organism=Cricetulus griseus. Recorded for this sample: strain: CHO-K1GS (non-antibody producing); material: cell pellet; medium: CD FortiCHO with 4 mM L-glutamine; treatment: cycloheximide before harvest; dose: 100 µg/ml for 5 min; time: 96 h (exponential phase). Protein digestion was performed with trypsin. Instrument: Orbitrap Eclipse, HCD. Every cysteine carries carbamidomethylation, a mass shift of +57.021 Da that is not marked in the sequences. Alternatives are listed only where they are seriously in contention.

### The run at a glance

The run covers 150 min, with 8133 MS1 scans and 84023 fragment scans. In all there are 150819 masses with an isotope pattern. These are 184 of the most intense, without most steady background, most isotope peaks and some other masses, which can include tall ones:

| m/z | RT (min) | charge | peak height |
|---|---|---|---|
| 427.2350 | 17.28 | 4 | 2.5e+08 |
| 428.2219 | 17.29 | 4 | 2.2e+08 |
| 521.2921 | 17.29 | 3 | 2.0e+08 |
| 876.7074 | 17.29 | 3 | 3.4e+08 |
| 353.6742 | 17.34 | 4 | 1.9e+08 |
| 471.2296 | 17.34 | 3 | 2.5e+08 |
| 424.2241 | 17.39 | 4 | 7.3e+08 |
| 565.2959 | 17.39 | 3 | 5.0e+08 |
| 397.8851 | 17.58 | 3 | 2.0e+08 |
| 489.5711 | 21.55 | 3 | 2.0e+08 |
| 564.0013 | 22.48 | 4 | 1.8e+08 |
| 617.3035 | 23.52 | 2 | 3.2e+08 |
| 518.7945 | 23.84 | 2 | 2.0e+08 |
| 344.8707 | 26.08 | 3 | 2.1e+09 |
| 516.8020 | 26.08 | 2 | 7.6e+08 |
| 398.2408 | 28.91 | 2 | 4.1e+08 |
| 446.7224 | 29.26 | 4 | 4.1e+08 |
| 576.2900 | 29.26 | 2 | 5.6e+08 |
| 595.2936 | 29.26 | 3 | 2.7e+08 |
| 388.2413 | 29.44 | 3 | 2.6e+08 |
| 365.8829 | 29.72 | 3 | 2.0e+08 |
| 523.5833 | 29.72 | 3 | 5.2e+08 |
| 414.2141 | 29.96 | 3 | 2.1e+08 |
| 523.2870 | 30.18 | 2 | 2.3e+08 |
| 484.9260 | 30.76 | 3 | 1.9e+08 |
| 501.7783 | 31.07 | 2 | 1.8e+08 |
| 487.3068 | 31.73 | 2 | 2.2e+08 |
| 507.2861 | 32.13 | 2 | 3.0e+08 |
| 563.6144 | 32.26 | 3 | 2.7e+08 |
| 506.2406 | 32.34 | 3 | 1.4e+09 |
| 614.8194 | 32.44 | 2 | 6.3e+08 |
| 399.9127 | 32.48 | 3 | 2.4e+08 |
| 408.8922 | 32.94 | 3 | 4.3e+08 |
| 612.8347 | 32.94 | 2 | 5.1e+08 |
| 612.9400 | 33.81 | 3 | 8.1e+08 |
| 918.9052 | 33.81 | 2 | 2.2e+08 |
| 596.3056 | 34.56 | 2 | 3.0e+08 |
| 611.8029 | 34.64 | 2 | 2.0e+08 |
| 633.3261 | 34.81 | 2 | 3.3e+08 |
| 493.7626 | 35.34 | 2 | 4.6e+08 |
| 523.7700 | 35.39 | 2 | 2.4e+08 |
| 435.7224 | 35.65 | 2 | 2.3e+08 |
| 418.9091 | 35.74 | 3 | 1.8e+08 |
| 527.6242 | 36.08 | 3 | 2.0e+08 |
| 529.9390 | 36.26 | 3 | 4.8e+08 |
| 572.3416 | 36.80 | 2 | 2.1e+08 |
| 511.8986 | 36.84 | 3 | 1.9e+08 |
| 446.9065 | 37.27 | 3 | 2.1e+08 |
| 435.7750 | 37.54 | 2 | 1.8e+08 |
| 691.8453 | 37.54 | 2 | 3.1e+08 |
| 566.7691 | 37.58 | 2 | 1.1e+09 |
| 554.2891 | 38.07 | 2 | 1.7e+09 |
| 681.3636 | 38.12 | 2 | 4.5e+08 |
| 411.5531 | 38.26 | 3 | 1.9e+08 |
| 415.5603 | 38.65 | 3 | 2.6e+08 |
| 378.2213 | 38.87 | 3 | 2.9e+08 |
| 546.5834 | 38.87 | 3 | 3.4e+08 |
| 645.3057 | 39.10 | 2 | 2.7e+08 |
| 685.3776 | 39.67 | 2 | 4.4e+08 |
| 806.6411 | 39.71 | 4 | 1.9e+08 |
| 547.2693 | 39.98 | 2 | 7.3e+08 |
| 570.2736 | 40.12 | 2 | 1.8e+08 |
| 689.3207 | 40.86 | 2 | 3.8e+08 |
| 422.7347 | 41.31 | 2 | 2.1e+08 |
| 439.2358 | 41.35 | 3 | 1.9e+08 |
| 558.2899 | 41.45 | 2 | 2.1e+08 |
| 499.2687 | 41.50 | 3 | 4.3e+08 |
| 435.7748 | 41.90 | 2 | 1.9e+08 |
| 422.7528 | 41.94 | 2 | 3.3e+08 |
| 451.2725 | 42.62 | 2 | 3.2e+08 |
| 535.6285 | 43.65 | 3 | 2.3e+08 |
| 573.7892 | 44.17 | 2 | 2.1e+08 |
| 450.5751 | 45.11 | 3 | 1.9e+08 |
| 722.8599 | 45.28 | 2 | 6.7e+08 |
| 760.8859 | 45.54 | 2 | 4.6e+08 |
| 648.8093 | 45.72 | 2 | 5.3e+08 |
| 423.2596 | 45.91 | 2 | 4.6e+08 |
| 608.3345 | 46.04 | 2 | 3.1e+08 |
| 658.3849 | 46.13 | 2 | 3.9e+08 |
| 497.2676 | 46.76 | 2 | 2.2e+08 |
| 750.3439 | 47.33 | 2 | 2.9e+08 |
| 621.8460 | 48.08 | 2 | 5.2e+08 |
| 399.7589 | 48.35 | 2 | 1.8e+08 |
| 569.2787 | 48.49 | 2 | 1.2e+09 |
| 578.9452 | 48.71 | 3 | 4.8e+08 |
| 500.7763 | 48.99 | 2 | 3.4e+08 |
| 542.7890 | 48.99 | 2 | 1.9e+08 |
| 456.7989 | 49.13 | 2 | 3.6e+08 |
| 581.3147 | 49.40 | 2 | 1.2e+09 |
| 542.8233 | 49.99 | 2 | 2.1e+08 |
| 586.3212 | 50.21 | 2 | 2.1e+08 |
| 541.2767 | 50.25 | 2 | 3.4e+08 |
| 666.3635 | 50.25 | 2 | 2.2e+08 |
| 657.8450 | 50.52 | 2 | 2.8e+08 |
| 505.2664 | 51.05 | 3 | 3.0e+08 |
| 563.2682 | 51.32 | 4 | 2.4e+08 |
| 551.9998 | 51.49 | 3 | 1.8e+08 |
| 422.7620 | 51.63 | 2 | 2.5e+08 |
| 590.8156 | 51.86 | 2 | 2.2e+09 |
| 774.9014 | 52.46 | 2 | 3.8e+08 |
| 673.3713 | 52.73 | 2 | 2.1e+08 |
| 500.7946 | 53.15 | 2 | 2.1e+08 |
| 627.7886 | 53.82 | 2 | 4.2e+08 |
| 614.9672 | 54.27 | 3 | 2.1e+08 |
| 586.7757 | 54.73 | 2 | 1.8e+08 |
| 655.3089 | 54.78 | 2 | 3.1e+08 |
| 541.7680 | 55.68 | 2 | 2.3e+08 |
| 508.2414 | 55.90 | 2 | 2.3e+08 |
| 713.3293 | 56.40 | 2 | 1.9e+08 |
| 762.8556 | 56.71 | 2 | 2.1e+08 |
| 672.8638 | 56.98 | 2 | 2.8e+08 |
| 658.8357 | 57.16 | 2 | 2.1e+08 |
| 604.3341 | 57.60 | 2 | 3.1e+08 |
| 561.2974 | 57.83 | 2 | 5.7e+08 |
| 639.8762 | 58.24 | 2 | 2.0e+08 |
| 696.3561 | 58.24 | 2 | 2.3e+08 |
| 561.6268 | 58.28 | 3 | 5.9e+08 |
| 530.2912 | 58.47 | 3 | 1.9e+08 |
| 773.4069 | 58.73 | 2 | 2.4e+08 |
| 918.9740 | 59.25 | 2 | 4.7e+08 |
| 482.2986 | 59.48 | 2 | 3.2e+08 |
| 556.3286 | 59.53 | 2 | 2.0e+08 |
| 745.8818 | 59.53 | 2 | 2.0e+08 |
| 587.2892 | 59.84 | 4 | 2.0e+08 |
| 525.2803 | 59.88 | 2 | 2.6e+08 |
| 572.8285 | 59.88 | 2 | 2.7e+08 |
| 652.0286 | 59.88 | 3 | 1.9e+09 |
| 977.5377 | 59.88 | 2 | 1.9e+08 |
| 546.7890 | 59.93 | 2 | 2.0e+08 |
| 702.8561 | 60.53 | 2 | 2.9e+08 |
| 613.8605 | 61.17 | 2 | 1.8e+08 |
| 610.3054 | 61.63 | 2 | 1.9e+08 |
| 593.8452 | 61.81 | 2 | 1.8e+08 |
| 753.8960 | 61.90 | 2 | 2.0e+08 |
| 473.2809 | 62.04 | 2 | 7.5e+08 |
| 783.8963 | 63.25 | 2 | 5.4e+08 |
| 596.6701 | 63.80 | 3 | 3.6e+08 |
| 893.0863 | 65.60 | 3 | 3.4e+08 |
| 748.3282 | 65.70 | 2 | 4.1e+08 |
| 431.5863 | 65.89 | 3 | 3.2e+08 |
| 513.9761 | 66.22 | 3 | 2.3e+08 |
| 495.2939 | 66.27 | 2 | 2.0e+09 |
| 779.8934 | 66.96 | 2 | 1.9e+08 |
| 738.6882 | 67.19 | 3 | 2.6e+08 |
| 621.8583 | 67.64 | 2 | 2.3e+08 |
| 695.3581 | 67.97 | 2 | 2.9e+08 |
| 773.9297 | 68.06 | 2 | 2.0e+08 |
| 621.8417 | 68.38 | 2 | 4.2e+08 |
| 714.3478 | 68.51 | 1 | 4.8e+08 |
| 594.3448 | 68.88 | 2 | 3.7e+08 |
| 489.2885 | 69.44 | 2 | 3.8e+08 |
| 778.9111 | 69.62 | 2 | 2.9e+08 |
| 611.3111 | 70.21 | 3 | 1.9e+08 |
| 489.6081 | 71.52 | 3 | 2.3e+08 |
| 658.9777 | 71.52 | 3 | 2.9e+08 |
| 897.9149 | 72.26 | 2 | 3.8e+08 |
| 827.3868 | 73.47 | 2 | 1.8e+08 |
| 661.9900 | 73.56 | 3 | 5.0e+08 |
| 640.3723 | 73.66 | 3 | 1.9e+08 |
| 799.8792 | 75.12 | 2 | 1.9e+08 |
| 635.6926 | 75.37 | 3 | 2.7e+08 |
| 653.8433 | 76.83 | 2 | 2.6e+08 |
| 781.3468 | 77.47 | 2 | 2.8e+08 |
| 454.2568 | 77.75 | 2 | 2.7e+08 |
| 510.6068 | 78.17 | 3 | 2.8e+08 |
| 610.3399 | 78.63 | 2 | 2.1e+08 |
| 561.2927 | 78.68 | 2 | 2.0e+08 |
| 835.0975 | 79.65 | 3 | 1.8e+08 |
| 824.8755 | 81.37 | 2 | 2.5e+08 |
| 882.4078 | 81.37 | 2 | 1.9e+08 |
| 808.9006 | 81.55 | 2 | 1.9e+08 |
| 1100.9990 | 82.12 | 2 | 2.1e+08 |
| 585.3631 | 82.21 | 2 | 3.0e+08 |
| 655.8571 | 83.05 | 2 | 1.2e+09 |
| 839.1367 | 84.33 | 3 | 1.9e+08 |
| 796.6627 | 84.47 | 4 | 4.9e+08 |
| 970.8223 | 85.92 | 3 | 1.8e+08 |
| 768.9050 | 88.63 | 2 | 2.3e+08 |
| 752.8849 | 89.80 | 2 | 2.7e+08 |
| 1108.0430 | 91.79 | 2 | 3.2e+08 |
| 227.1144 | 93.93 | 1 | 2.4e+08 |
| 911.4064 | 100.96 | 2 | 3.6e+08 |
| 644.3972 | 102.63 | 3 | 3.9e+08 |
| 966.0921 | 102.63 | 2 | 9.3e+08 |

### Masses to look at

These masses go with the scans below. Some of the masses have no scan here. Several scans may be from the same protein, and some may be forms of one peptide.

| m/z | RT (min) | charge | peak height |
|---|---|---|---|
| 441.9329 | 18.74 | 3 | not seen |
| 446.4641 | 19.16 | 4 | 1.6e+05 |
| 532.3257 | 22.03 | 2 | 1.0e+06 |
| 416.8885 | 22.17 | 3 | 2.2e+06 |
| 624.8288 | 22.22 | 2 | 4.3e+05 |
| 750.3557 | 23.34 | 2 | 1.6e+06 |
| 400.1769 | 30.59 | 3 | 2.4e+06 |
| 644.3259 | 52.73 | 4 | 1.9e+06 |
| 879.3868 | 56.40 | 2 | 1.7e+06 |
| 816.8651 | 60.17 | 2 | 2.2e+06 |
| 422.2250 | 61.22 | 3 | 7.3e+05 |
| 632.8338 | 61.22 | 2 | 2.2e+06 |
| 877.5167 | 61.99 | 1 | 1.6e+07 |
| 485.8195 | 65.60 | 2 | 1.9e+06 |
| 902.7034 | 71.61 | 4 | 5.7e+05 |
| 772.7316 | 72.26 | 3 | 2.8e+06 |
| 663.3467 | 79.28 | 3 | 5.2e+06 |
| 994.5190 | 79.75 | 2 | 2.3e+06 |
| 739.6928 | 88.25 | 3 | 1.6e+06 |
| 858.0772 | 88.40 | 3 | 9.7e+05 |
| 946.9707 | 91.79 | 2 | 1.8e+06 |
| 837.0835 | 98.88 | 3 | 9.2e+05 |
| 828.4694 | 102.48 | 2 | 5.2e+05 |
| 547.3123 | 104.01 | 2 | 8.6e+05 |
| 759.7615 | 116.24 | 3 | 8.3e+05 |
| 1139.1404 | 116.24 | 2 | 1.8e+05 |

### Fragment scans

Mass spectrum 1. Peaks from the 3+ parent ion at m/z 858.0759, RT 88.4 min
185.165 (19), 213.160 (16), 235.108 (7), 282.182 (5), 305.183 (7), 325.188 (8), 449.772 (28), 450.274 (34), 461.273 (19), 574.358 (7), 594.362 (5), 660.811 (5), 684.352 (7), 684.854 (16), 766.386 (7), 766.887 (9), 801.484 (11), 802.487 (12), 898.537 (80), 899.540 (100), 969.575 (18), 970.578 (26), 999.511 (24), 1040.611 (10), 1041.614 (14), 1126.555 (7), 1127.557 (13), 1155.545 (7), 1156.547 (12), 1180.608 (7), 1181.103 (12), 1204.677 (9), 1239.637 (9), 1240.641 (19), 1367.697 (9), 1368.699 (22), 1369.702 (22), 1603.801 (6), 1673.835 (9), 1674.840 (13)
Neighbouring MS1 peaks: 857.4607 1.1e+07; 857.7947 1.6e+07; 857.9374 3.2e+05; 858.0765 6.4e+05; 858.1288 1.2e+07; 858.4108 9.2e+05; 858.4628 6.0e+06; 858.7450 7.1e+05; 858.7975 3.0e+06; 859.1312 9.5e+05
Putative peptide: MAEQQDLETDADLLPEQEDLIR
Chance of being right: 0.60
Fragment matches: 999.511 y8

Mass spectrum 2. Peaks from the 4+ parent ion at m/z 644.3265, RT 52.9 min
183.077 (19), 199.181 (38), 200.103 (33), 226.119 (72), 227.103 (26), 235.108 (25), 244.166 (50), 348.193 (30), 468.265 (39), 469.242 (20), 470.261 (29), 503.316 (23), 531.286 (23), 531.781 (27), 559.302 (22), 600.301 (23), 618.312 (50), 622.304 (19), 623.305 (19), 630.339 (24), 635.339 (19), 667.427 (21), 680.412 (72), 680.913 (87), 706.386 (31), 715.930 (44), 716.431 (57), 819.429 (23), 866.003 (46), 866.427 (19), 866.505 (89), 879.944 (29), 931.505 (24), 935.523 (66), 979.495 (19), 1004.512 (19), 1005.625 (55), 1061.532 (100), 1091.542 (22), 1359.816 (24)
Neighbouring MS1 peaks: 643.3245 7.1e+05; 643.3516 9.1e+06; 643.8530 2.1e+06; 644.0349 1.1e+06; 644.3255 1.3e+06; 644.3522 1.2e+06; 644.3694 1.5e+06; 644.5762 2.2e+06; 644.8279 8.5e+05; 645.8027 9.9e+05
Putative peptide: KADTTTPTTMDPIHEPPSLAPEPK
Chance of being right: 0.90
Fragment matches: 244.166 y2, 468.265 y9++, 470.261 y4, 600.301 b6-H2O, 618.312 b6, 706.386 y13++, 879.944 y16++, 935.523 y9

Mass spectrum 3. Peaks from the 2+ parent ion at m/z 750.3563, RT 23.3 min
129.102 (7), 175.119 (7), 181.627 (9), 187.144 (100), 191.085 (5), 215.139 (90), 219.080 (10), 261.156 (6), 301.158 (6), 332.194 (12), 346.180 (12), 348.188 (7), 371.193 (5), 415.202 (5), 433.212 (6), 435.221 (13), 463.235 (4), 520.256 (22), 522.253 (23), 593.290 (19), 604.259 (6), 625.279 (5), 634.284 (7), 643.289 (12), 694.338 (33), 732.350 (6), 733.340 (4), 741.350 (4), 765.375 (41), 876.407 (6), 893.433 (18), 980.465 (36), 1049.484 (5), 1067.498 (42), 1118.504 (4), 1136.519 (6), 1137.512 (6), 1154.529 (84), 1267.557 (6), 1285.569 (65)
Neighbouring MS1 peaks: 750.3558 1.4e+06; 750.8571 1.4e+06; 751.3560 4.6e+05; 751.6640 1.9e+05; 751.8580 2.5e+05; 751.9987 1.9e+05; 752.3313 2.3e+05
Putative peptide: TLMSSSQATASSSNK
Chance of being right: 0.99
Fragment matches: 129.102 y1-H2O, 187.144 a2, 191.085 int. MS-CO, 215.139 b2, 219.080 int. MS, 261.156 y2, 346.180 b3, 348.188 y3, 415.202 b4-H2O, 433.212 b4, 435.221 y4, 522.253 y5, 593.290 y6, 634.284 y13-H2O++, 643.289 y13++, 694.338 y7, 741.350 precursor-H2O++, 765.375 y8, 876.407 y9-NH3, 893.433 y9, 980.465 y10, 1049.484 y11-H2O, 1067.498 y11, 1136.519 y12-H2O, 1137.512 y12-NH3, 1154.529 y12, 1267.557 y13-H2O, 1285.569 y13

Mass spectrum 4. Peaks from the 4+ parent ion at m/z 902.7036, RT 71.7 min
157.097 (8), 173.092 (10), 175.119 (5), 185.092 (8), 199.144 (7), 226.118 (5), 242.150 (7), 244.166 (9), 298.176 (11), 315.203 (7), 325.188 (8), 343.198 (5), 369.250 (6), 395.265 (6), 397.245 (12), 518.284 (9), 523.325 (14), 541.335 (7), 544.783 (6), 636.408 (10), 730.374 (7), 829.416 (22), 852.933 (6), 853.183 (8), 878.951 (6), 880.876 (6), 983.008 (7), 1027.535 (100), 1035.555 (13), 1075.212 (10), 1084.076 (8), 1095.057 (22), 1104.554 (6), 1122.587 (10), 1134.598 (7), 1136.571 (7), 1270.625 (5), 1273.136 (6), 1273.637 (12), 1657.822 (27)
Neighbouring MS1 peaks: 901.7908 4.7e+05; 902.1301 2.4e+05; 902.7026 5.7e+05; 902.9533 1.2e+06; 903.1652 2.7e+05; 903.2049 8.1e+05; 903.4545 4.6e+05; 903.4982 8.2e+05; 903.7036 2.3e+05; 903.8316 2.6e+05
Putative peptide: EAPSPLMIHSPQMPQFQSLTHQSPPQQNVQPK
Chance of being right: 0.60
Fragment matches: 173.092 a2, 244.166 y2, 298.176 int. SPL, 325.188 int. VQP, 518.284 y9++, 730.374 y19+++, 1035.555 y9, 1075.212 y28+++, 1095.057 y19++, 1122.587 y10, 1136.571 y30+++, 1270.625 b12-H2O, 1273.136 y22++, 1273.637 y22++ isotope

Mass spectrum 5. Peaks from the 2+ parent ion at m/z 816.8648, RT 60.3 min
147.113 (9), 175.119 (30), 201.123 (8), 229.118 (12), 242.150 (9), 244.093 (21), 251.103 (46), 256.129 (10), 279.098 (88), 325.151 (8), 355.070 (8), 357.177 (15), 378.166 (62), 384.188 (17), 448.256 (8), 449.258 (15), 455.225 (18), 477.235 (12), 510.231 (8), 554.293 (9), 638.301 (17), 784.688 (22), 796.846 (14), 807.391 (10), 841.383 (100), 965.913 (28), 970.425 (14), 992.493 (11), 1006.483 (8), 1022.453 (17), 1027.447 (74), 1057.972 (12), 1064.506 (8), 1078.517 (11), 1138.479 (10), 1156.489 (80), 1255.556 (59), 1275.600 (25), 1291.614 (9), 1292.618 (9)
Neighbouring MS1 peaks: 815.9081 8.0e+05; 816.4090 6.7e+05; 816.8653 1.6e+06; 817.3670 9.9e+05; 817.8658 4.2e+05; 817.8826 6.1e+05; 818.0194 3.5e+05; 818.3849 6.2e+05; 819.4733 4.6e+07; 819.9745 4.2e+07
Putative peptide: DYVVEGEPYAGYDR
Chance of being right: 0.99
Fragment matches: 175.119 y1, 201.123 int. VE-CO, 229.118 int. VE, 251.103 a2, 279.098 b2, 378.166 b3, 477.235 b4, 510.231 y4, 841.383 y7, 970.425 y8, 1027.447 y9, 1138.479 y10-H2O, 1156.489 y10, 1255.556 y11

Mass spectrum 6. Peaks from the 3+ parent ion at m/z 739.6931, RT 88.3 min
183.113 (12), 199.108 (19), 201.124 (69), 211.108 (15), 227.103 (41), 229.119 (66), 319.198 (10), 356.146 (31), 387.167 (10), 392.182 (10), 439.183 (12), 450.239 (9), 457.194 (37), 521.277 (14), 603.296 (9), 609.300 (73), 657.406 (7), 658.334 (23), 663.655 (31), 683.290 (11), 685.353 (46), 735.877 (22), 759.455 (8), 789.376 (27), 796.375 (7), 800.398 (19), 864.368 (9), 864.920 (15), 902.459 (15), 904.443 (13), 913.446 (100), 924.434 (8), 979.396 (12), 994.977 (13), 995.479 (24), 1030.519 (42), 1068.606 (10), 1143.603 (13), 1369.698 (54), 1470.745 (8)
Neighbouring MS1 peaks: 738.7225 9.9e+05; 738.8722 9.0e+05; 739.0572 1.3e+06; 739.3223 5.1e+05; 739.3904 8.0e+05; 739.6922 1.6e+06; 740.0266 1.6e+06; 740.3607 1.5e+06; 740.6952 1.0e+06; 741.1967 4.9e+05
Putative peptide: EVYPEETPELGAIMHAMATK
Chance of being right: 0.99
Fragment matches: 199.108 int. TP, 201.124 a2, 211.108 b2-H2O, 227.103 int. PE, 229.119 b2, 319.198 y3, 356.146 int. PEE, 392.182 b3, 450.239 y4, 457.194 int. PEET, 521.277 y5, 609.300 y17+++, 658.334 y6, 663.655 y18+++, 683.290 int. PEETPE, 685.353 y13++, 735.877 y14++, 789.376 y7, 800.398 y15++, 864.920 y16++, 902.459 y8, 904.443 y17-H2O++, 913.446 y17++, 994.977 y18++, 995.479 y18++ isotope, 1030.519 y10, 1143.603 y11, 1369.698 y13, 1470.745 y14

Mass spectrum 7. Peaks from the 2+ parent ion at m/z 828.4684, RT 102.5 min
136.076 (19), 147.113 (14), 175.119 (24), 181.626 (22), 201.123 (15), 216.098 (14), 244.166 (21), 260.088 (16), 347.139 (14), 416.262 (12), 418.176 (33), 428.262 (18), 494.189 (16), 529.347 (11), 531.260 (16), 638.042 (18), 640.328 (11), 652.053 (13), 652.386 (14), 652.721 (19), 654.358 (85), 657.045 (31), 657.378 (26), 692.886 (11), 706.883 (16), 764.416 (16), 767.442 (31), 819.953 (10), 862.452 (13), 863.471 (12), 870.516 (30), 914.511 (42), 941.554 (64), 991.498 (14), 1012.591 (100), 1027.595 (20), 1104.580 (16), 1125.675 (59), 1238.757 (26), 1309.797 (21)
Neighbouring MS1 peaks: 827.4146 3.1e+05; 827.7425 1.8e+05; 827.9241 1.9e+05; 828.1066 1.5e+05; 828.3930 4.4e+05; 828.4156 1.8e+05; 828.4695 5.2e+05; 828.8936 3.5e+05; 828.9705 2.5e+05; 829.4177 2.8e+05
Putative peptide: NTMALLAANNLLAGLR
Chance of being right: 0.99
Fragment matches: 175.119 y1, 216.098 b2, 347.139 b3, 416.262 y4, 418.176 b4, 529.347 y5, 531.260 b5, 819.953 precursor-NH3++, 870.516 y8, 941.554 y9, 1012.591 y10, 1125.675 y11, 1238.757 y12, 1309.797 y13

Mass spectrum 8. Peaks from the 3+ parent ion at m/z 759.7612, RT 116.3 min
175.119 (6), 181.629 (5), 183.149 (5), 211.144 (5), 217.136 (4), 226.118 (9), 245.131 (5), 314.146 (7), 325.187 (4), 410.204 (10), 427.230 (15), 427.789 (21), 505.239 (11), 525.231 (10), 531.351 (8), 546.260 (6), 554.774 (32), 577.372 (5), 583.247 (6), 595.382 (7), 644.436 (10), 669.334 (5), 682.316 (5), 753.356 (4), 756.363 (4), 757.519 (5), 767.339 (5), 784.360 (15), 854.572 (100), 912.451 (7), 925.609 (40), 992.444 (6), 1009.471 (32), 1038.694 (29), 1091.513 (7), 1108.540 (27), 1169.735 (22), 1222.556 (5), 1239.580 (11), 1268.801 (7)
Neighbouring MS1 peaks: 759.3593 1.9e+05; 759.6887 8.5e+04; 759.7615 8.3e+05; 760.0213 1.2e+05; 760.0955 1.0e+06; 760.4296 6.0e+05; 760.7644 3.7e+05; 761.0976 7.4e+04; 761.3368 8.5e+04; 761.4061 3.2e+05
Putative peptide: GAANINQDPQVMLAPLISIALK
Chance of being right: 0.99
Fragment matches: 183.149 int. PL-CO, 211.144 int. PL, 217.136 int. ML-CO, 226.118 int. PQ, 245.131 int. ML, 314.146 b4, 325.187 int. PQV, 410.204 b5-NH3, 427.230 b5, 427.789 y8++, 531.351 y5, 595.382 int. PLISIA, 644.436 y6, 669.334 b7, 756.363 a8, 757.519 y7, 767.339 b8-NH3, 784.360 b8, 854.572 y8, 925.609 y9, 992.444 b10-NH3, 1009.471 b10, 1038.694 y10, 1091.513 b11-NH3, 1108.540 b11, 1169.735 y11, 1222.556 b12-NH3, 1239.580 b12, 1268.801 y12

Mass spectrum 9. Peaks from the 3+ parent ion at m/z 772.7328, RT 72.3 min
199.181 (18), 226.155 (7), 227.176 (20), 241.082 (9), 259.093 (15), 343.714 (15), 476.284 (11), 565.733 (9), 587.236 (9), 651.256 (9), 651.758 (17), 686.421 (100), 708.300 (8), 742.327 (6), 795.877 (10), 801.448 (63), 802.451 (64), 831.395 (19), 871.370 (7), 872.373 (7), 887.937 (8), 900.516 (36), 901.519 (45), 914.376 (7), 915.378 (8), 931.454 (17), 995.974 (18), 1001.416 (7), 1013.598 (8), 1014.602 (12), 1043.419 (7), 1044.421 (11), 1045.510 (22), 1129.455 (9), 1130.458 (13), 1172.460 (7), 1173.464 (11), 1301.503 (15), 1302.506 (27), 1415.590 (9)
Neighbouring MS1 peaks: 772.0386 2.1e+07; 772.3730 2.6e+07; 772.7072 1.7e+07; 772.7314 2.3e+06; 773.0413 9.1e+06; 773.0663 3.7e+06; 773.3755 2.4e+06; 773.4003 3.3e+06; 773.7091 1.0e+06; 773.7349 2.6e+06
Putative peptide: LLVESLATMETDNRPELQEK
Chance of being right: 0.90
Fragment matches: 199.181 a2, 227.176 b2, 795.877 y13++, 831.395 y14++, 887.937 y15++, 931.454 y16++, 995.974 y17++, 1045.510 y18++

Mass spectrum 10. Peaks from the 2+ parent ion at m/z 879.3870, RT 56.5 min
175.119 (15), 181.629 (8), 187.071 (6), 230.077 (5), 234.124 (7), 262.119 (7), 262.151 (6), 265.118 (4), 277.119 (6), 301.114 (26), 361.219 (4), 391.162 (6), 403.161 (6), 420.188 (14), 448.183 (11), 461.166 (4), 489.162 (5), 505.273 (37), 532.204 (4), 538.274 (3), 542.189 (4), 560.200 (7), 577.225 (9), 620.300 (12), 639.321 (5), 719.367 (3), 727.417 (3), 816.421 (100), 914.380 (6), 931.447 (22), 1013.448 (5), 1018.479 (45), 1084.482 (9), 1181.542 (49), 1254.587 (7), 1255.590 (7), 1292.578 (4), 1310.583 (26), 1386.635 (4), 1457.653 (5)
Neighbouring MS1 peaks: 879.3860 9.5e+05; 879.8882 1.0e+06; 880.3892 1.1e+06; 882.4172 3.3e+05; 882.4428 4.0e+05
Putative peptide: ADNFEYSDPVDGSVSR
Chance of being right: 0.99
Fragment matches: 175.119 y1, 187.071 b2, 230.077 int. DN, 234.124 int. NF-CO, 262.119 int. NF, 262.151 y2, 277.119 int. FE, 301.114 b3, 361.219 y3, 391.162 int. NFE, 420.188 a4, 448.183 b4, 505.273 y5, 560.200 b5-NH3, 577.225 b5, 620.300 y6, 719.367 y7, 816.421 y8, 931.447 y9, 1018.479 y10, 1181.542 y11, 1292.578 y12-H2O, 1310.583 y12, 1457.653 y13

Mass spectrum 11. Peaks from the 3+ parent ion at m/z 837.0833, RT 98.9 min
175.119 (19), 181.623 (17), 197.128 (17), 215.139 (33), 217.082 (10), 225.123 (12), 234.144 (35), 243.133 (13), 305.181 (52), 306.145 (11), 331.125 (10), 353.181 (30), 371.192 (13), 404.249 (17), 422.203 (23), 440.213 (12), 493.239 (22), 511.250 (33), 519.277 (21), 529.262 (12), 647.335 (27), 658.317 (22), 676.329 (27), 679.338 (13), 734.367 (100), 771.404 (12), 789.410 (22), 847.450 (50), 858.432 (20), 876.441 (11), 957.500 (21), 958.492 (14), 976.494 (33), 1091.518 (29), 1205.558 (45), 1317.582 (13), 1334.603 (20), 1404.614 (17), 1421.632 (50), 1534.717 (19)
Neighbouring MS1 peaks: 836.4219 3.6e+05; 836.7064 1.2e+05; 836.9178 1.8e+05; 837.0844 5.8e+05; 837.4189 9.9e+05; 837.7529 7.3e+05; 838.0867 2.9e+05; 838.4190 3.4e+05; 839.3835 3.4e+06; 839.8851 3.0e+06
Putative peptide: EIQSAFISVLSENDELSQDVASK
Chance of being right: 0.99
Fragment matches: 215.139 a2, 217.082 int. SE, 225.123 b2-H2O, 234.144 y2, 243.133 b2, 305.181 y3, 306.145 int. SAF, 331.125 int. SEN, 353.181 b3-H2O, 371.192 b3, 404.249 y4, 440.213 b4-H2O, 511.250 b5-H2O, 519.277 y5, 529.262 b5, 647.335 y6, 658.317 b6-H2O, 676.329 b6, 734.367 y7, 771.404 b7-H2O, 789.410 b7, 847.450 y8, 858.432 b8-H2O, 876.441 b8, 957.500 b9-H2O, 958.492 b9-NH3, 976.494 y9, 1091.518 y10, 1205.558 y11, 1317.582 y12-NH3, 1334.603 y12, 1404.614 y13-NH3, 1421.632 y13, 1534.717 y14

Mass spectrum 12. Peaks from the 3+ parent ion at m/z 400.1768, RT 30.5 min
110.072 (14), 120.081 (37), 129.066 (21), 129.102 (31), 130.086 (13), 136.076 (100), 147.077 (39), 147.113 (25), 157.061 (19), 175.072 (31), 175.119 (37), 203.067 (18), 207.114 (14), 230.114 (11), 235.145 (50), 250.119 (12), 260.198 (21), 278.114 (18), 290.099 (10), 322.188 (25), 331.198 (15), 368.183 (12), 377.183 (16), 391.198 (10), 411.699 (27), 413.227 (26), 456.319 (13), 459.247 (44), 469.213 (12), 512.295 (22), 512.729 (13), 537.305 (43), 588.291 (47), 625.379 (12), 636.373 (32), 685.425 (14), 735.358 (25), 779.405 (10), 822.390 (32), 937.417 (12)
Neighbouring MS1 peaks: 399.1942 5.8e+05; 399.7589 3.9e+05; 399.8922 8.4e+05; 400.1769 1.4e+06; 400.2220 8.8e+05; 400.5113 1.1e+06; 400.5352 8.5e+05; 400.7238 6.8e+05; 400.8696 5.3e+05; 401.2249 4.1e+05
Putative peptide: SSSDSFEHFR
Chance of being right: 0.99
Fragment matches: 110.072 imm. H, 120.081 imm. F, 147.077 a2, 157.061 b2-H2O, 175.072 b2, 175.119 y1, 203.067 int. SD, 290.099 int. SSD, 322.188 y2, 368.183 y5++, 411.699 y6++, 459.247 y3, 469.213 y7++, 512.729 y8++, 588.291 y4, 735.358 y5, 822.390 y6, 937.417 y7

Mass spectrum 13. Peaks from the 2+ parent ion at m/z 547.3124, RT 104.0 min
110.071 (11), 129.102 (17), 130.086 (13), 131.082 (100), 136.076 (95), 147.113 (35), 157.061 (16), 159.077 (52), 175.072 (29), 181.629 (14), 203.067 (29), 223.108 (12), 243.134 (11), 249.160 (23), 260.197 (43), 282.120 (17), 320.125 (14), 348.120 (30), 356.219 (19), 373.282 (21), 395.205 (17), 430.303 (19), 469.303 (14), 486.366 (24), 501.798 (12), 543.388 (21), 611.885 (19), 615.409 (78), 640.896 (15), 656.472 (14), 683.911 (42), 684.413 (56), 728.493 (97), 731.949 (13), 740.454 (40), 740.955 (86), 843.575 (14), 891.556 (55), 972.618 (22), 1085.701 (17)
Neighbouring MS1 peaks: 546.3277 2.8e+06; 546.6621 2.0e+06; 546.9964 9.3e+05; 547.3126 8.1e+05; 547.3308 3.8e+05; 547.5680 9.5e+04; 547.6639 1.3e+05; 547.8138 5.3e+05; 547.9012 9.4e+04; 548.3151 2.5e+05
Putative peptide: RYYHTLIK
Chance of being right: 0.90
Fragment matches: 110.071 imm. H, 129.102 y1-H2O, 130.086 y1-NH3, 136.076 imm. Y, 147.113 y1, 260.197 y2, 373.282 y3

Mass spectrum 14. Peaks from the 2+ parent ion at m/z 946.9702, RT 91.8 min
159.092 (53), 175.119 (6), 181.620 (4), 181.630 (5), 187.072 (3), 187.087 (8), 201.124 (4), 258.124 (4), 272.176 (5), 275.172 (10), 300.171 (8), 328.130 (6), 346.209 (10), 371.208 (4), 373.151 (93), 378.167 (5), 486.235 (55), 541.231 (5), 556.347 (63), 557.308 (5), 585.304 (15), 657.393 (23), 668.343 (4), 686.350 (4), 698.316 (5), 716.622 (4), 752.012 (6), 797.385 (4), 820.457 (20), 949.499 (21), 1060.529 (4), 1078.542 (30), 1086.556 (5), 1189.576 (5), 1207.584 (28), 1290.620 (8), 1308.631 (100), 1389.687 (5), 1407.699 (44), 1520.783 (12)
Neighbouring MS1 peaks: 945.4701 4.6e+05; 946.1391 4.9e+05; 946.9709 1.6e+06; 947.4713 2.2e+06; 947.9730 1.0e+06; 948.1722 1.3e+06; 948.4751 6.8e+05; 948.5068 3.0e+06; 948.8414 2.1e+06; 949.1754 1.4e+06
Putative peptide: DAWLVTEEEYTPLAGAK
Chance of being right: 0.99
Fragment matches: 159.092 imm. W, 187.072 b2, 201.124 y2-NH3, 258.124 int. AW, 272.176 int. WL-CO, 275.172 y3, 300.171 int. WL, 346.209 y4, 371.208 int. AWL, 373.151 b3, 486.235 b4, 556.347 y6, 557.308 a5, 585.304 b5, 657.393 y7, 668.343 b6-H2O, 686.350 b6, 797.385 b7-H2O, 820.457 y8, 949.499 y9, 1060.529 y10-H2O, 1078.542 y10, 1189.576 y11-H2O, 1207.584 y11, 1290.620 y12-H2O, 1308.631 y12, 1389.687 y13-H2O, 1407.699 y13, 1520.783 y14

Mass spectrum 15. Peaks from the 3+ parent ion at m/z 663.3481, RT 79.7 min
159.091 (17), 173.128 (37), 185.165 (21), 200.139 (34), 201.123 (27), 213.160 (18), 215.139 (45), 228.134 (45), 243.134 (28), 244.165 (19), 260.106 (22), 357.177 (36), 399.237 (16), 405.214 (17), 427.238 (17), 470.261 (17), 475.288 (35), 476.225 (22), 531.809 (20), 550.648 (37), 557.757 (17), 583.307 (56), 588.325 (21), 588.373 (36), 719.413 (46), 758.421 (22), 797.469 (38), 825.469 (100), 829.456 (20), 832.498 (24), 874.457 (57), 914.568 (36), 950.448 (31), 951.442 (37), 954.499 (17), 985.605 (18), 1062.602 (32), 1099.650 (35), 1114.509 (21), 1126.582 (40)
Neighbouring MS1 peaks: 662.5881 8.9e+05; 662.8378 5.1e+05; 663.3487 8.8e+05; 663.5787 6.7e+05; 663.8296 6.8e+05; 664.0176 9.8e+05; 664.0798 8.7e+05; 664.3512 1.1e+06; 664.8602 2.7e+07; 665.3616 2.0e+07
Putative peptide: INELPTEETEIMIVQTK
Chance of being right: 0.99
Fragment matches: 200.139 a2, 228.134 b2, 357.177 b3, 470.261 b4, 475.288 y4, 588.373 y5, 719.413 y6, 832.498 y7

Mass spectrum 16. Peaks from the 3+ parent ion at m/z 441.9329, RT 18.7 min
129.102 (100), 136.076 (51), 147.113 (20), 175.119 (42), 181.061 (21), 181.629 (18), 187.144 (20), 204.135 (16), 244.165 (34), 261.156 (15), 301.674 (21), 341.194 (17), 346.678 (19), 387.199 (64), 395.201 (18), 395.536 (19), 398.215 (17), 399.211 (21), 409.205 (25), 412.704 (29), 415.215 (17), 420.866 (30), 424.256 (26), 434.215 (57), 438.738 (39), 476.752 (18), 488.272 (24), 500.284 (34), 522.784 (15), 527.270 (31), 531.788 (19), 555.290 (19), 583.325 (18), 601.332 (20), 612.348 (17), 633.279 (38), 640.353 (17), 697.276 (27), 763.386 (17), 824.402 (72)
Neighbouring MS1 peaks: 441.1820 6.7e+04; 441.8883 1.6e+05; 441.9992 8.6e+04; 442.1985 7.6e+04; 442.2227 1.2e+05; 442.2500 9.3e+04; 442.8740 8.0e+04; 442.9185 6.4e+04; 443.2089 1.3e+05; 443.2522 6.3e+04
Putative peptide: KVMELLVHLNK
Chance of being right: 0.90
Fragment matches: 129.102 y1-H2O, 147.113 y1, 261.156 y2, 341.194 b3-H2O, 583.325 b5-H2O, 601.332 b5

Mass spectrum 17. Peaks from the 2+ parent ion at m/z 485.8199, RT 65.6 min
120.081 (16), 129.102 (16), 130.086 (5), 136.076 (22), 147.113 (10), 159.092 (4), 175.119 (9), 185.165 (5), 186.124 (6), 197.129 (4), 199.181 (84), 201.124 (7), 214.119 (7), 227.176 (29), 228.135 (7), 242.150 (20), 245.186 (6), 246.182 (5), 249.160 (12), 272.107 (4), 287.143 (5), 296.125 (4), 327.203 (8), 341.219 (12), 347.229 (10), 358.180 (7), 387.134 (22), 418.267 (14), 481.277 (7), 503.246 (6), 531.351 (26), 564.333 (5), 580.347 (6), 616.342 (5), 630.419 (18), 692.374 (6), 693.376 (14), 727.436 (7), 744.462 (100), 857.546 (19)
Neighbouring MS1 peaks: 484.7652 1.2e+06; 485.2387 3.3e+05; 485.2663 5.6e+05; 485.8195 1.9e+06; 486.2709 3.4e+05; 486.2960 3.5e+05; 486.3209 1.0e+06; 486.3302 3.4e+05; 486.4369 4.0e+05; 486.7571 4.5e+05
Putative peptide: LLNVLATVK
Chance of being right: 0.99
Fragment matches: 129.102 y1-H2O, 130.086 y1-NH3, 147.113 y1, 186.124 int. NV-CO, 199.181 a2, 201.124 y4-NH3++, 214.119 int. NV, 227.176 b2, 228.135 int. LN, 246.182 y2, 327.203 int. LNV, 341.219 b3, 347.229 y3, 418.267 y4, 531.351 y5, 630.419 y6, 727.436 y7-NH3, 744.462 y7, 857.546 y8

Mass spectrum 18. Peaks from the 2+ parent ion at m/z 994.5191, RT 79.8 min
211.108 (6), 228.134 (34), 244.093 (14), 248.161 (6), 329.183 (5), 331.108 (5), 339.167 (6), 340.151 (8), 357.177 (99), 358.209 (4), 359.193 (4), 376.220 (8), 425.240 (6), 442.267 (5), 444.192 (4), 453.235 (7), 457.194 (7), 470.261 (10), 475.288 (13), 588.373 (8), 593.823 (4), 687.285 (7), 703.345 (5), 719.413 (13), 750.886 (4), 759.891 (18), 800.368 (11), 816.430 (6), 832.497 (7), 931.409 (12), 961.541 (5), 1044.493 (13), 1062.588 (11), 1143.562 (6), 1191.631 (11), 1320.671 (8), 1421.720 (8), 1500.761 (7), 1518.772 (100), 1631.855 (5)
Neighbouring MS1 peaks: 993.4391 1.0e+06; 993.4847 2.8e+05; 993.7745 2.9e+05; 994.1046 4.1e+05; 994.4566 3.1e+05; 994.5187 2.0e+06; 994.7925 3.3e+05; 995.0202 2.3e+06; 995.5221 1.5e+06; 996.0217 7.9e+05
Same neutral mass as scan 15, in a different charge state and at about the same time. Shared peaks include scan 15's b2, b3, b4, y4, y5, y6 and y7.
Putative peptide: INELPTEETEIMIVQTK
Chance of being right: 0.99
Fragment matches: 211.108 b2-NH3, 228.134 b2, 244.093 int. NE, 248.161 y2, 329.183 a3, 339.167 b3-H2O, 340.151 b3-NH3, 357.177 b3, 358.209 y3-H2O, 359.193 y3-NH3, 376.220 y3, 442.267 a4, 453.235 b4-NH3, 457.194 int. PTEE, 470.261 b4, 475.288 y4, 588.373 y5, 687.285 int. PTEETE, 719.413 y6, 750.886 y13-H2O++, 759.891 y13++, 816.430 y14++, 832.497 y7, 961.541 y8, 1062.588 y9, 1191.631 y10, 1320.671 y11, 1421.720 y12, 1500.761 y13-H2O, 1518.772 y13, 1631.855 y14

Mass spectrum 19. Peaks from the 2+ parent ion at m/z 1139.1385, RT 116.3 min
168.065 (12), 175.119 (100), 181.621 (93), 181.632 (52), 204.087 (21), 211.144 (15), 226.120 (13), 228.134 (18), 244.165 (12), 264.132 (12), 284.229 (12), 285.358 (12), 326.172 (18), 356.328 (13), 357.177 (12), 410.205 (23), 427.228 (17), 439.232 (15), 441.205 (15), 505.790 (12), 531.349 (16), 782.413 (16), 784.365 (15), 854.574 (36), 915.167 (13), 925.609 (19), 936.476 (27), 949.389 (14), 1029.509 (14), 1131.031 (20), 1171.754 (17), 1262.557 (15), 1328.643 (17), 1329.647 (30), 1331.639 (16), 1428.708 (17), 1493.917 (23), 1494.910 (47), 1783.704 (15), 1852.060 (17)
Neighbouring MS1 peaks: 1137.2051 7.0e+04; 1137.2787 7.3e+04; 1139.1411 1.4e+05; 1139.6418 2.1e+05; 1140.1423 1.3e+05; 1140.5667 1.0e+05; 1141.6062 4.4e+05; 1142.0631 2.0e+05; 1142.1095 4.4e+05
Same neutral mass as scan 8, in a different charge state and at about the same time. Shared peaks include that scan's b5, b8, y5, y8 and y9.
Putative peptide: GAANINQDPQVMLAPLISIALK
Chance of being right: 0.60
Fragment matches: 410.205 b5-NH3, 427.228 b5, 531.349 y5, 784.365 b8, 854.574 y8, 925.609 y9, 1493.917 y14

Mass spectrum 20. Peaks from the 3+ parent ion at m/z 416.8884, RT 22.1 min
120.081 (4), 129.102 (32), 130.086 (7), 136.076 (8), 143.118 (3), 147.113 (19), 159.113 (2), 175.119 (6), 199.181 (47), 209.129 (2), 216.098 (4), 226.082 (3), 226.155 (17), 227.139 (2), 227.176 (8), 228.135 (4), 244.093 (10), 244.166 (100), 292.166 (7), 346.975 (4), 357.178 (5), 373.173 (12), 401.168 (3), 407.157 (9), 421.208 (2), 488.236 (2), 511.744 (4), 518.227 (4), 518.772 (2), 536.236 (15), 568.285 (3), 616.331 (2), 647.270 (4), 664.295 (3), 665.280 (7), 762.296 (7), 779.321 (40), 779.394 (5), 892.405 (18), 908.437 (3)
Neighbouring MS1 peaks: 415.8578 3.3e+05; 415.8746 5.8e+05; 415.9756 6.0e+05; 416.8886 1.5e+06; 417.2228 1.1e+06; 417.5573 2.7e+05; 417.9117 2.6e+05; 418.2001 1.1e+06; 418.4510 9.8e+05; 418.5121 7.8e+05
Putative peptide: LINEYKEDPK
Chance of being right: 0.99
Fragment matches: 129.102 y1-H2O, 130.086 y1-NH3, 136.076 imm. Y, 147.113 y1, 199.181 a2, 216.098 int. NE-CO, 226.082 int. NE-H2O, 226.155 y2-H2O, 227.139 y2-NH3, 227.176 b2, 228.135 int. IN, 244.093 int. NE, 244.166 y2, 292.166 int. YK, 357.178 int. INE, 373.173 int. KED, 407.157 int. NEY, 421.208 int. EYK, 488.236 y4, 511.744 y8++, 536.236 int. YKED, 568.285 y9++, 616.331 y5, 779.394 y6, 908.437 y7

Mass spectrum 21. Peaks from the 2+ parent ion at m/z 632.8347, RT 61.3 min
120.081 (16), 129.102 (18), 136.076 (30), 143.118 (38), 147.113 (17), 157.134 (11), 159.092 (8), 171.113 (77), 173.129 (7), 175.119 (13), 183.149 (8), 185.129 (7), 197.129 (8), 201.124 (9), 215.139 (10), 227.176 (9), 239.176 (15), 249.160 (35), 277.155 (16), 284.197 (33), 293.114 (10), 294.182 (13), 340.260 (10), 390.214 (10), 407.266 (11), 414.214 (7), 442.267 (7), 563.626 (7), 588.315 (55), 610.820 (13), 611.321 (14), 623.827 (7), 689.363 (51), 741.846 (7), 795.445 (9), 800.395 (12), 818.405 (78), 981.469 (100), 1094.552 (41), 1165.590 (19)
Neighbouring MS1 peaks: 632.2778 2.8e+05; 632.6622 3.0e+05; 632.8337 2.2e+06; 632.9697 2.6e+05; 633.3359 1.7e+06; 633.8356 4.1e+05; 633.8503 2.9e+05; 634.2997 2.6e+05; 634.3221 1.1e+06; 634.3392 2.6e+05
Putative peptide: VALYETPTGWK
Chance of being right: 0.99
Fragment matches: 129.102 y1-H2O, 136.076 imm. Y, 143.118 a2, 147.113 y1, 157.134 int. AL-CO, 159.092 imm. W, 171.113 b2, 185.129 int. AL, 249.160 int. LY-CO, 277.155 int. LY, 284.197 b3, 293.114 int. YE, 390.214 y3, 588.315 y5, 623.827 precursor-H2O++, 689.363 y6, 800.395 y7-H2O, 818.405 y7, 981.469 y8, 1094.552 y9, 1165.590 y10

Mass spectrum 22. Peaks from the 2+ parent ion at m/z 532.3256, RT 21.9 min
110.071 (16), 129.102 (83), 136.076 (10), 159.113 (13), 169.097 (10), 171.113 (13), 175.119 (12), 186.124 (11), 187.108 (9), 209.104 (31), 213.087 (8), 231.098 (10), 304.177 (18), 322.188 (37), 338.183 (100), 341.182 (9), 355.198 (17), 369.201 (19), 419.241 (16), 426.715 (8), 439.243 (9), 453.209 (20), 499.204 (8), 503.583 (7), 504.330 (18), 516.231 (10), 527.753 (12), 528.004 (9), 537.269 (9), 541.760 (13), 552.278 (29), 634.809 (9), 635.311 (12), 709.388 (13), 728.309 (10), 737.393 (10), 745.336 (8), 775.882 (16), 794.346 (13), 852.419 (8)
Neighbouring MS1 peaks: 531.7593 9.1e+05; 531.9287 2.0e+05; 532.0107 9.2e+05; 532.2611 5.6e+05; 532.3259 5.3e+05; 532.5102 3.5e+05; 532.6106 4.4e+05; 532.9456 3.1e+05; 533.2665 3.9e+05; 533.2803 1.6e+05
Putative peptide: unknown

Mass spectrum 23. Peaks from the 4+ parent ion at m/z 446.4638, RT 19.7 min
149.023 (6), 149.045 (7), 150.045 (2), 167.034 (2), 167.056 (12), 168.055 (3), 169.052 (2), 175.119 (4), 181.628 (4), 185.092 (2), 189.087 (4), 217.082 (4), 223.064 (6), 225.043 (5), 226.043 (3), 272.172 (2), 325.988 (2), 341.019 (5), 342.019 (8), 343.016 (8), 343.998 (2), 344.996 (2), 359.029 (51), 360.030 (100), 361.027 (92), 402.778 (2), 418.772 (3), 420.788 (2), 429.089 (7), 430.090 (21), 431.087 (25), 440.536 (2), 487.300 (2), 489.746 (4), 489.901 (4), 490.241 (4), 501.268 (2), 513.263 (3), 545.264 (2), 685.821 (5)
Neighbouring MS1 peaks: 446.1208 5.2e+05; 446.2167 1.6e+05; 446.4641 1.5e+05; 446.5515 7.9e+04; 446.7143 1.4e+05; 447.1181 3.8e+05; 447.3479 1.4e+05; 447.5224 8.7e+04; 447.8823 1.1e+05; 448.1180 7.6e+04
Putative peptide: SEVPPDYDKHNPEQK
Chance of being right: 0.90
Fragment matches: 189.087 a2, 217.082 b2, 489.901 y12+++, 501.268 y4, 685.821 y11++

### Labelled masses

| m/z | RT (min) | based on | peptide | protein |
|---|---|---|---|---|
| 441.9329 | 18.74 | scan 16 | KVMELLVHLNK | Ecpas |
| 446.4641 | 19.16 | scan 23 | SEVPPDYDKHNPEQK | Ccny |
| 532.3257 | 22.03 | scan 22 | unknown | - |
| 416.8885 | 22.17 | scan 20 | LINEYKEDPK | Ecpas |
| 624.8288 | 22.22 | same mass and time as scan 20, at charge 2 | LINEYKEDPK | Ecpas |
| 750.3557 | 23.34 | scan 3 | TLMSSSQATASSSNK | Ecpas |
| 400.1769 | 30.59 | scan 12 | SSSDSFEHFR | Brd4 |
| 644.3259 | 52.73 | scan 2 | KADTTTPTTMDPIHEPPSLAPEPK | Brd4 |
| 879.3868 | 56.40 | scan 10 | ADNFEYSDPVDGSVSR | Pgm1 |
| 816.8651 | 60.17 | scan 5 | DYVVEGEPYAGYDR | Glycosaminoglycan xylosylkinase-like protein (A0A061I128) |
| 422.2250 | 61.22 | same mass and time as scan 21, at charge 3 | VALYETPTGWK | Pgm1 |
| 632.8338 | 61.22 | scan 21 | VALYETPTGWK | Pgm1 |
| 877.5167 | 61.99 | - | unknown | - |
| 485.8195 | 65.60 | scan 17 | LLNVLATVK | Glycosaminoglycan xylosylkinase-like protein (A0A061I128) |
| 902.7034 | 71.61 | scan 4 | EAPSPLMIHSPQMPQFQSLTHQSPPQQNVQPK (uncertain) | Brd4, if the peptide is right |
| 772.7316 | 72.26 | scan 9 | LLVESLATMETDNRPELQEK | Ecpas |
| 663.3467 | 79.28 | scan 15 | INELPTEETEIMIVQTK | Brd4 |
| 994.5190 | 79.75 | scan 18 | INELPTEETEIMIVQTK | Brd4 |
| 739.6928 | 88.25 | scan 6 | EVYPEETPELGAIMHAMATK | Glycosaminoglycan xylosylkinase-like protein (A0A061I128) |
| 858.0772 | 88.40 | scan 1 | MAEQQDLETDADLLPEQEDLIR (uncertain) | Ecpas, if the peptide is right |
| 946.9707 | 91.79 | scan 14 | DAWLVTEEEYTPLAGAK | Ecpas |
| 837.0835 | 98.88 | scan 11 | EIQSAFISVLSENDELSQDVASK | Ecpas |
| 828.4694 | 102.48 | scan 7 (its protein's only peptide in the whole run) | NTMALLAANNLLAGLR | Grhpr (rests on one peptide) |
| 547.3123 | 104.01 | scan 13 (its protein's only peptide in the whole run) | RYYHTLIK | Titin (G3HAC6) (rests on one peptide) |
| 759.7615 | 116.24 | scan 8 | GAANINQDPQVMLAPLISIALK | Pgm1 |
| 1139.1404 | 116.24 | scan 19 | GAANINQDPQVMLAPLISIALK (uncertain) | Pgm1, if the peptide is right |

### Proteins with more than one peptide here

- Scans 2, 12, 15 and 18: 3 peptides of LOW QUALITY PROTEIN: bromodomain-containing protein 4 isoform X2 (Brd4, A0A9J7G3N3). These scans cover residues 161-177, 292-315 and 1261-1270 of its 1404 residues. Scan 4 may belong here too.
- Scans 3, 9, 11, 14, 16 and 20: 6 peptides of Proteasome adapter and scaffold protein ECM29 (Ecpas, A0A9J7JAL6). These scans cover residues 57-67, 405-414, 632-646, 918-934, 985-1007 and 1814-1833 of its 1845 residues. Scan 1 may belong here too.
- Scans 5, 6 and 17: 3 peptides of Glycosaminoglycan xylosylkinase-like protein (H671_5g13842, A0A061I128). These scans cover residues 99-118, 167-180 and 416-424 of its 446 residues.
- Scans 8, 10 and 21: 3 peptides of Phosphoglucomutase-1 (Pgm1, A0A8C2N9R4). These scans cover residues 350-360, 471-486 and 524-545 of its 562 residues. Scan 19 may belong here too.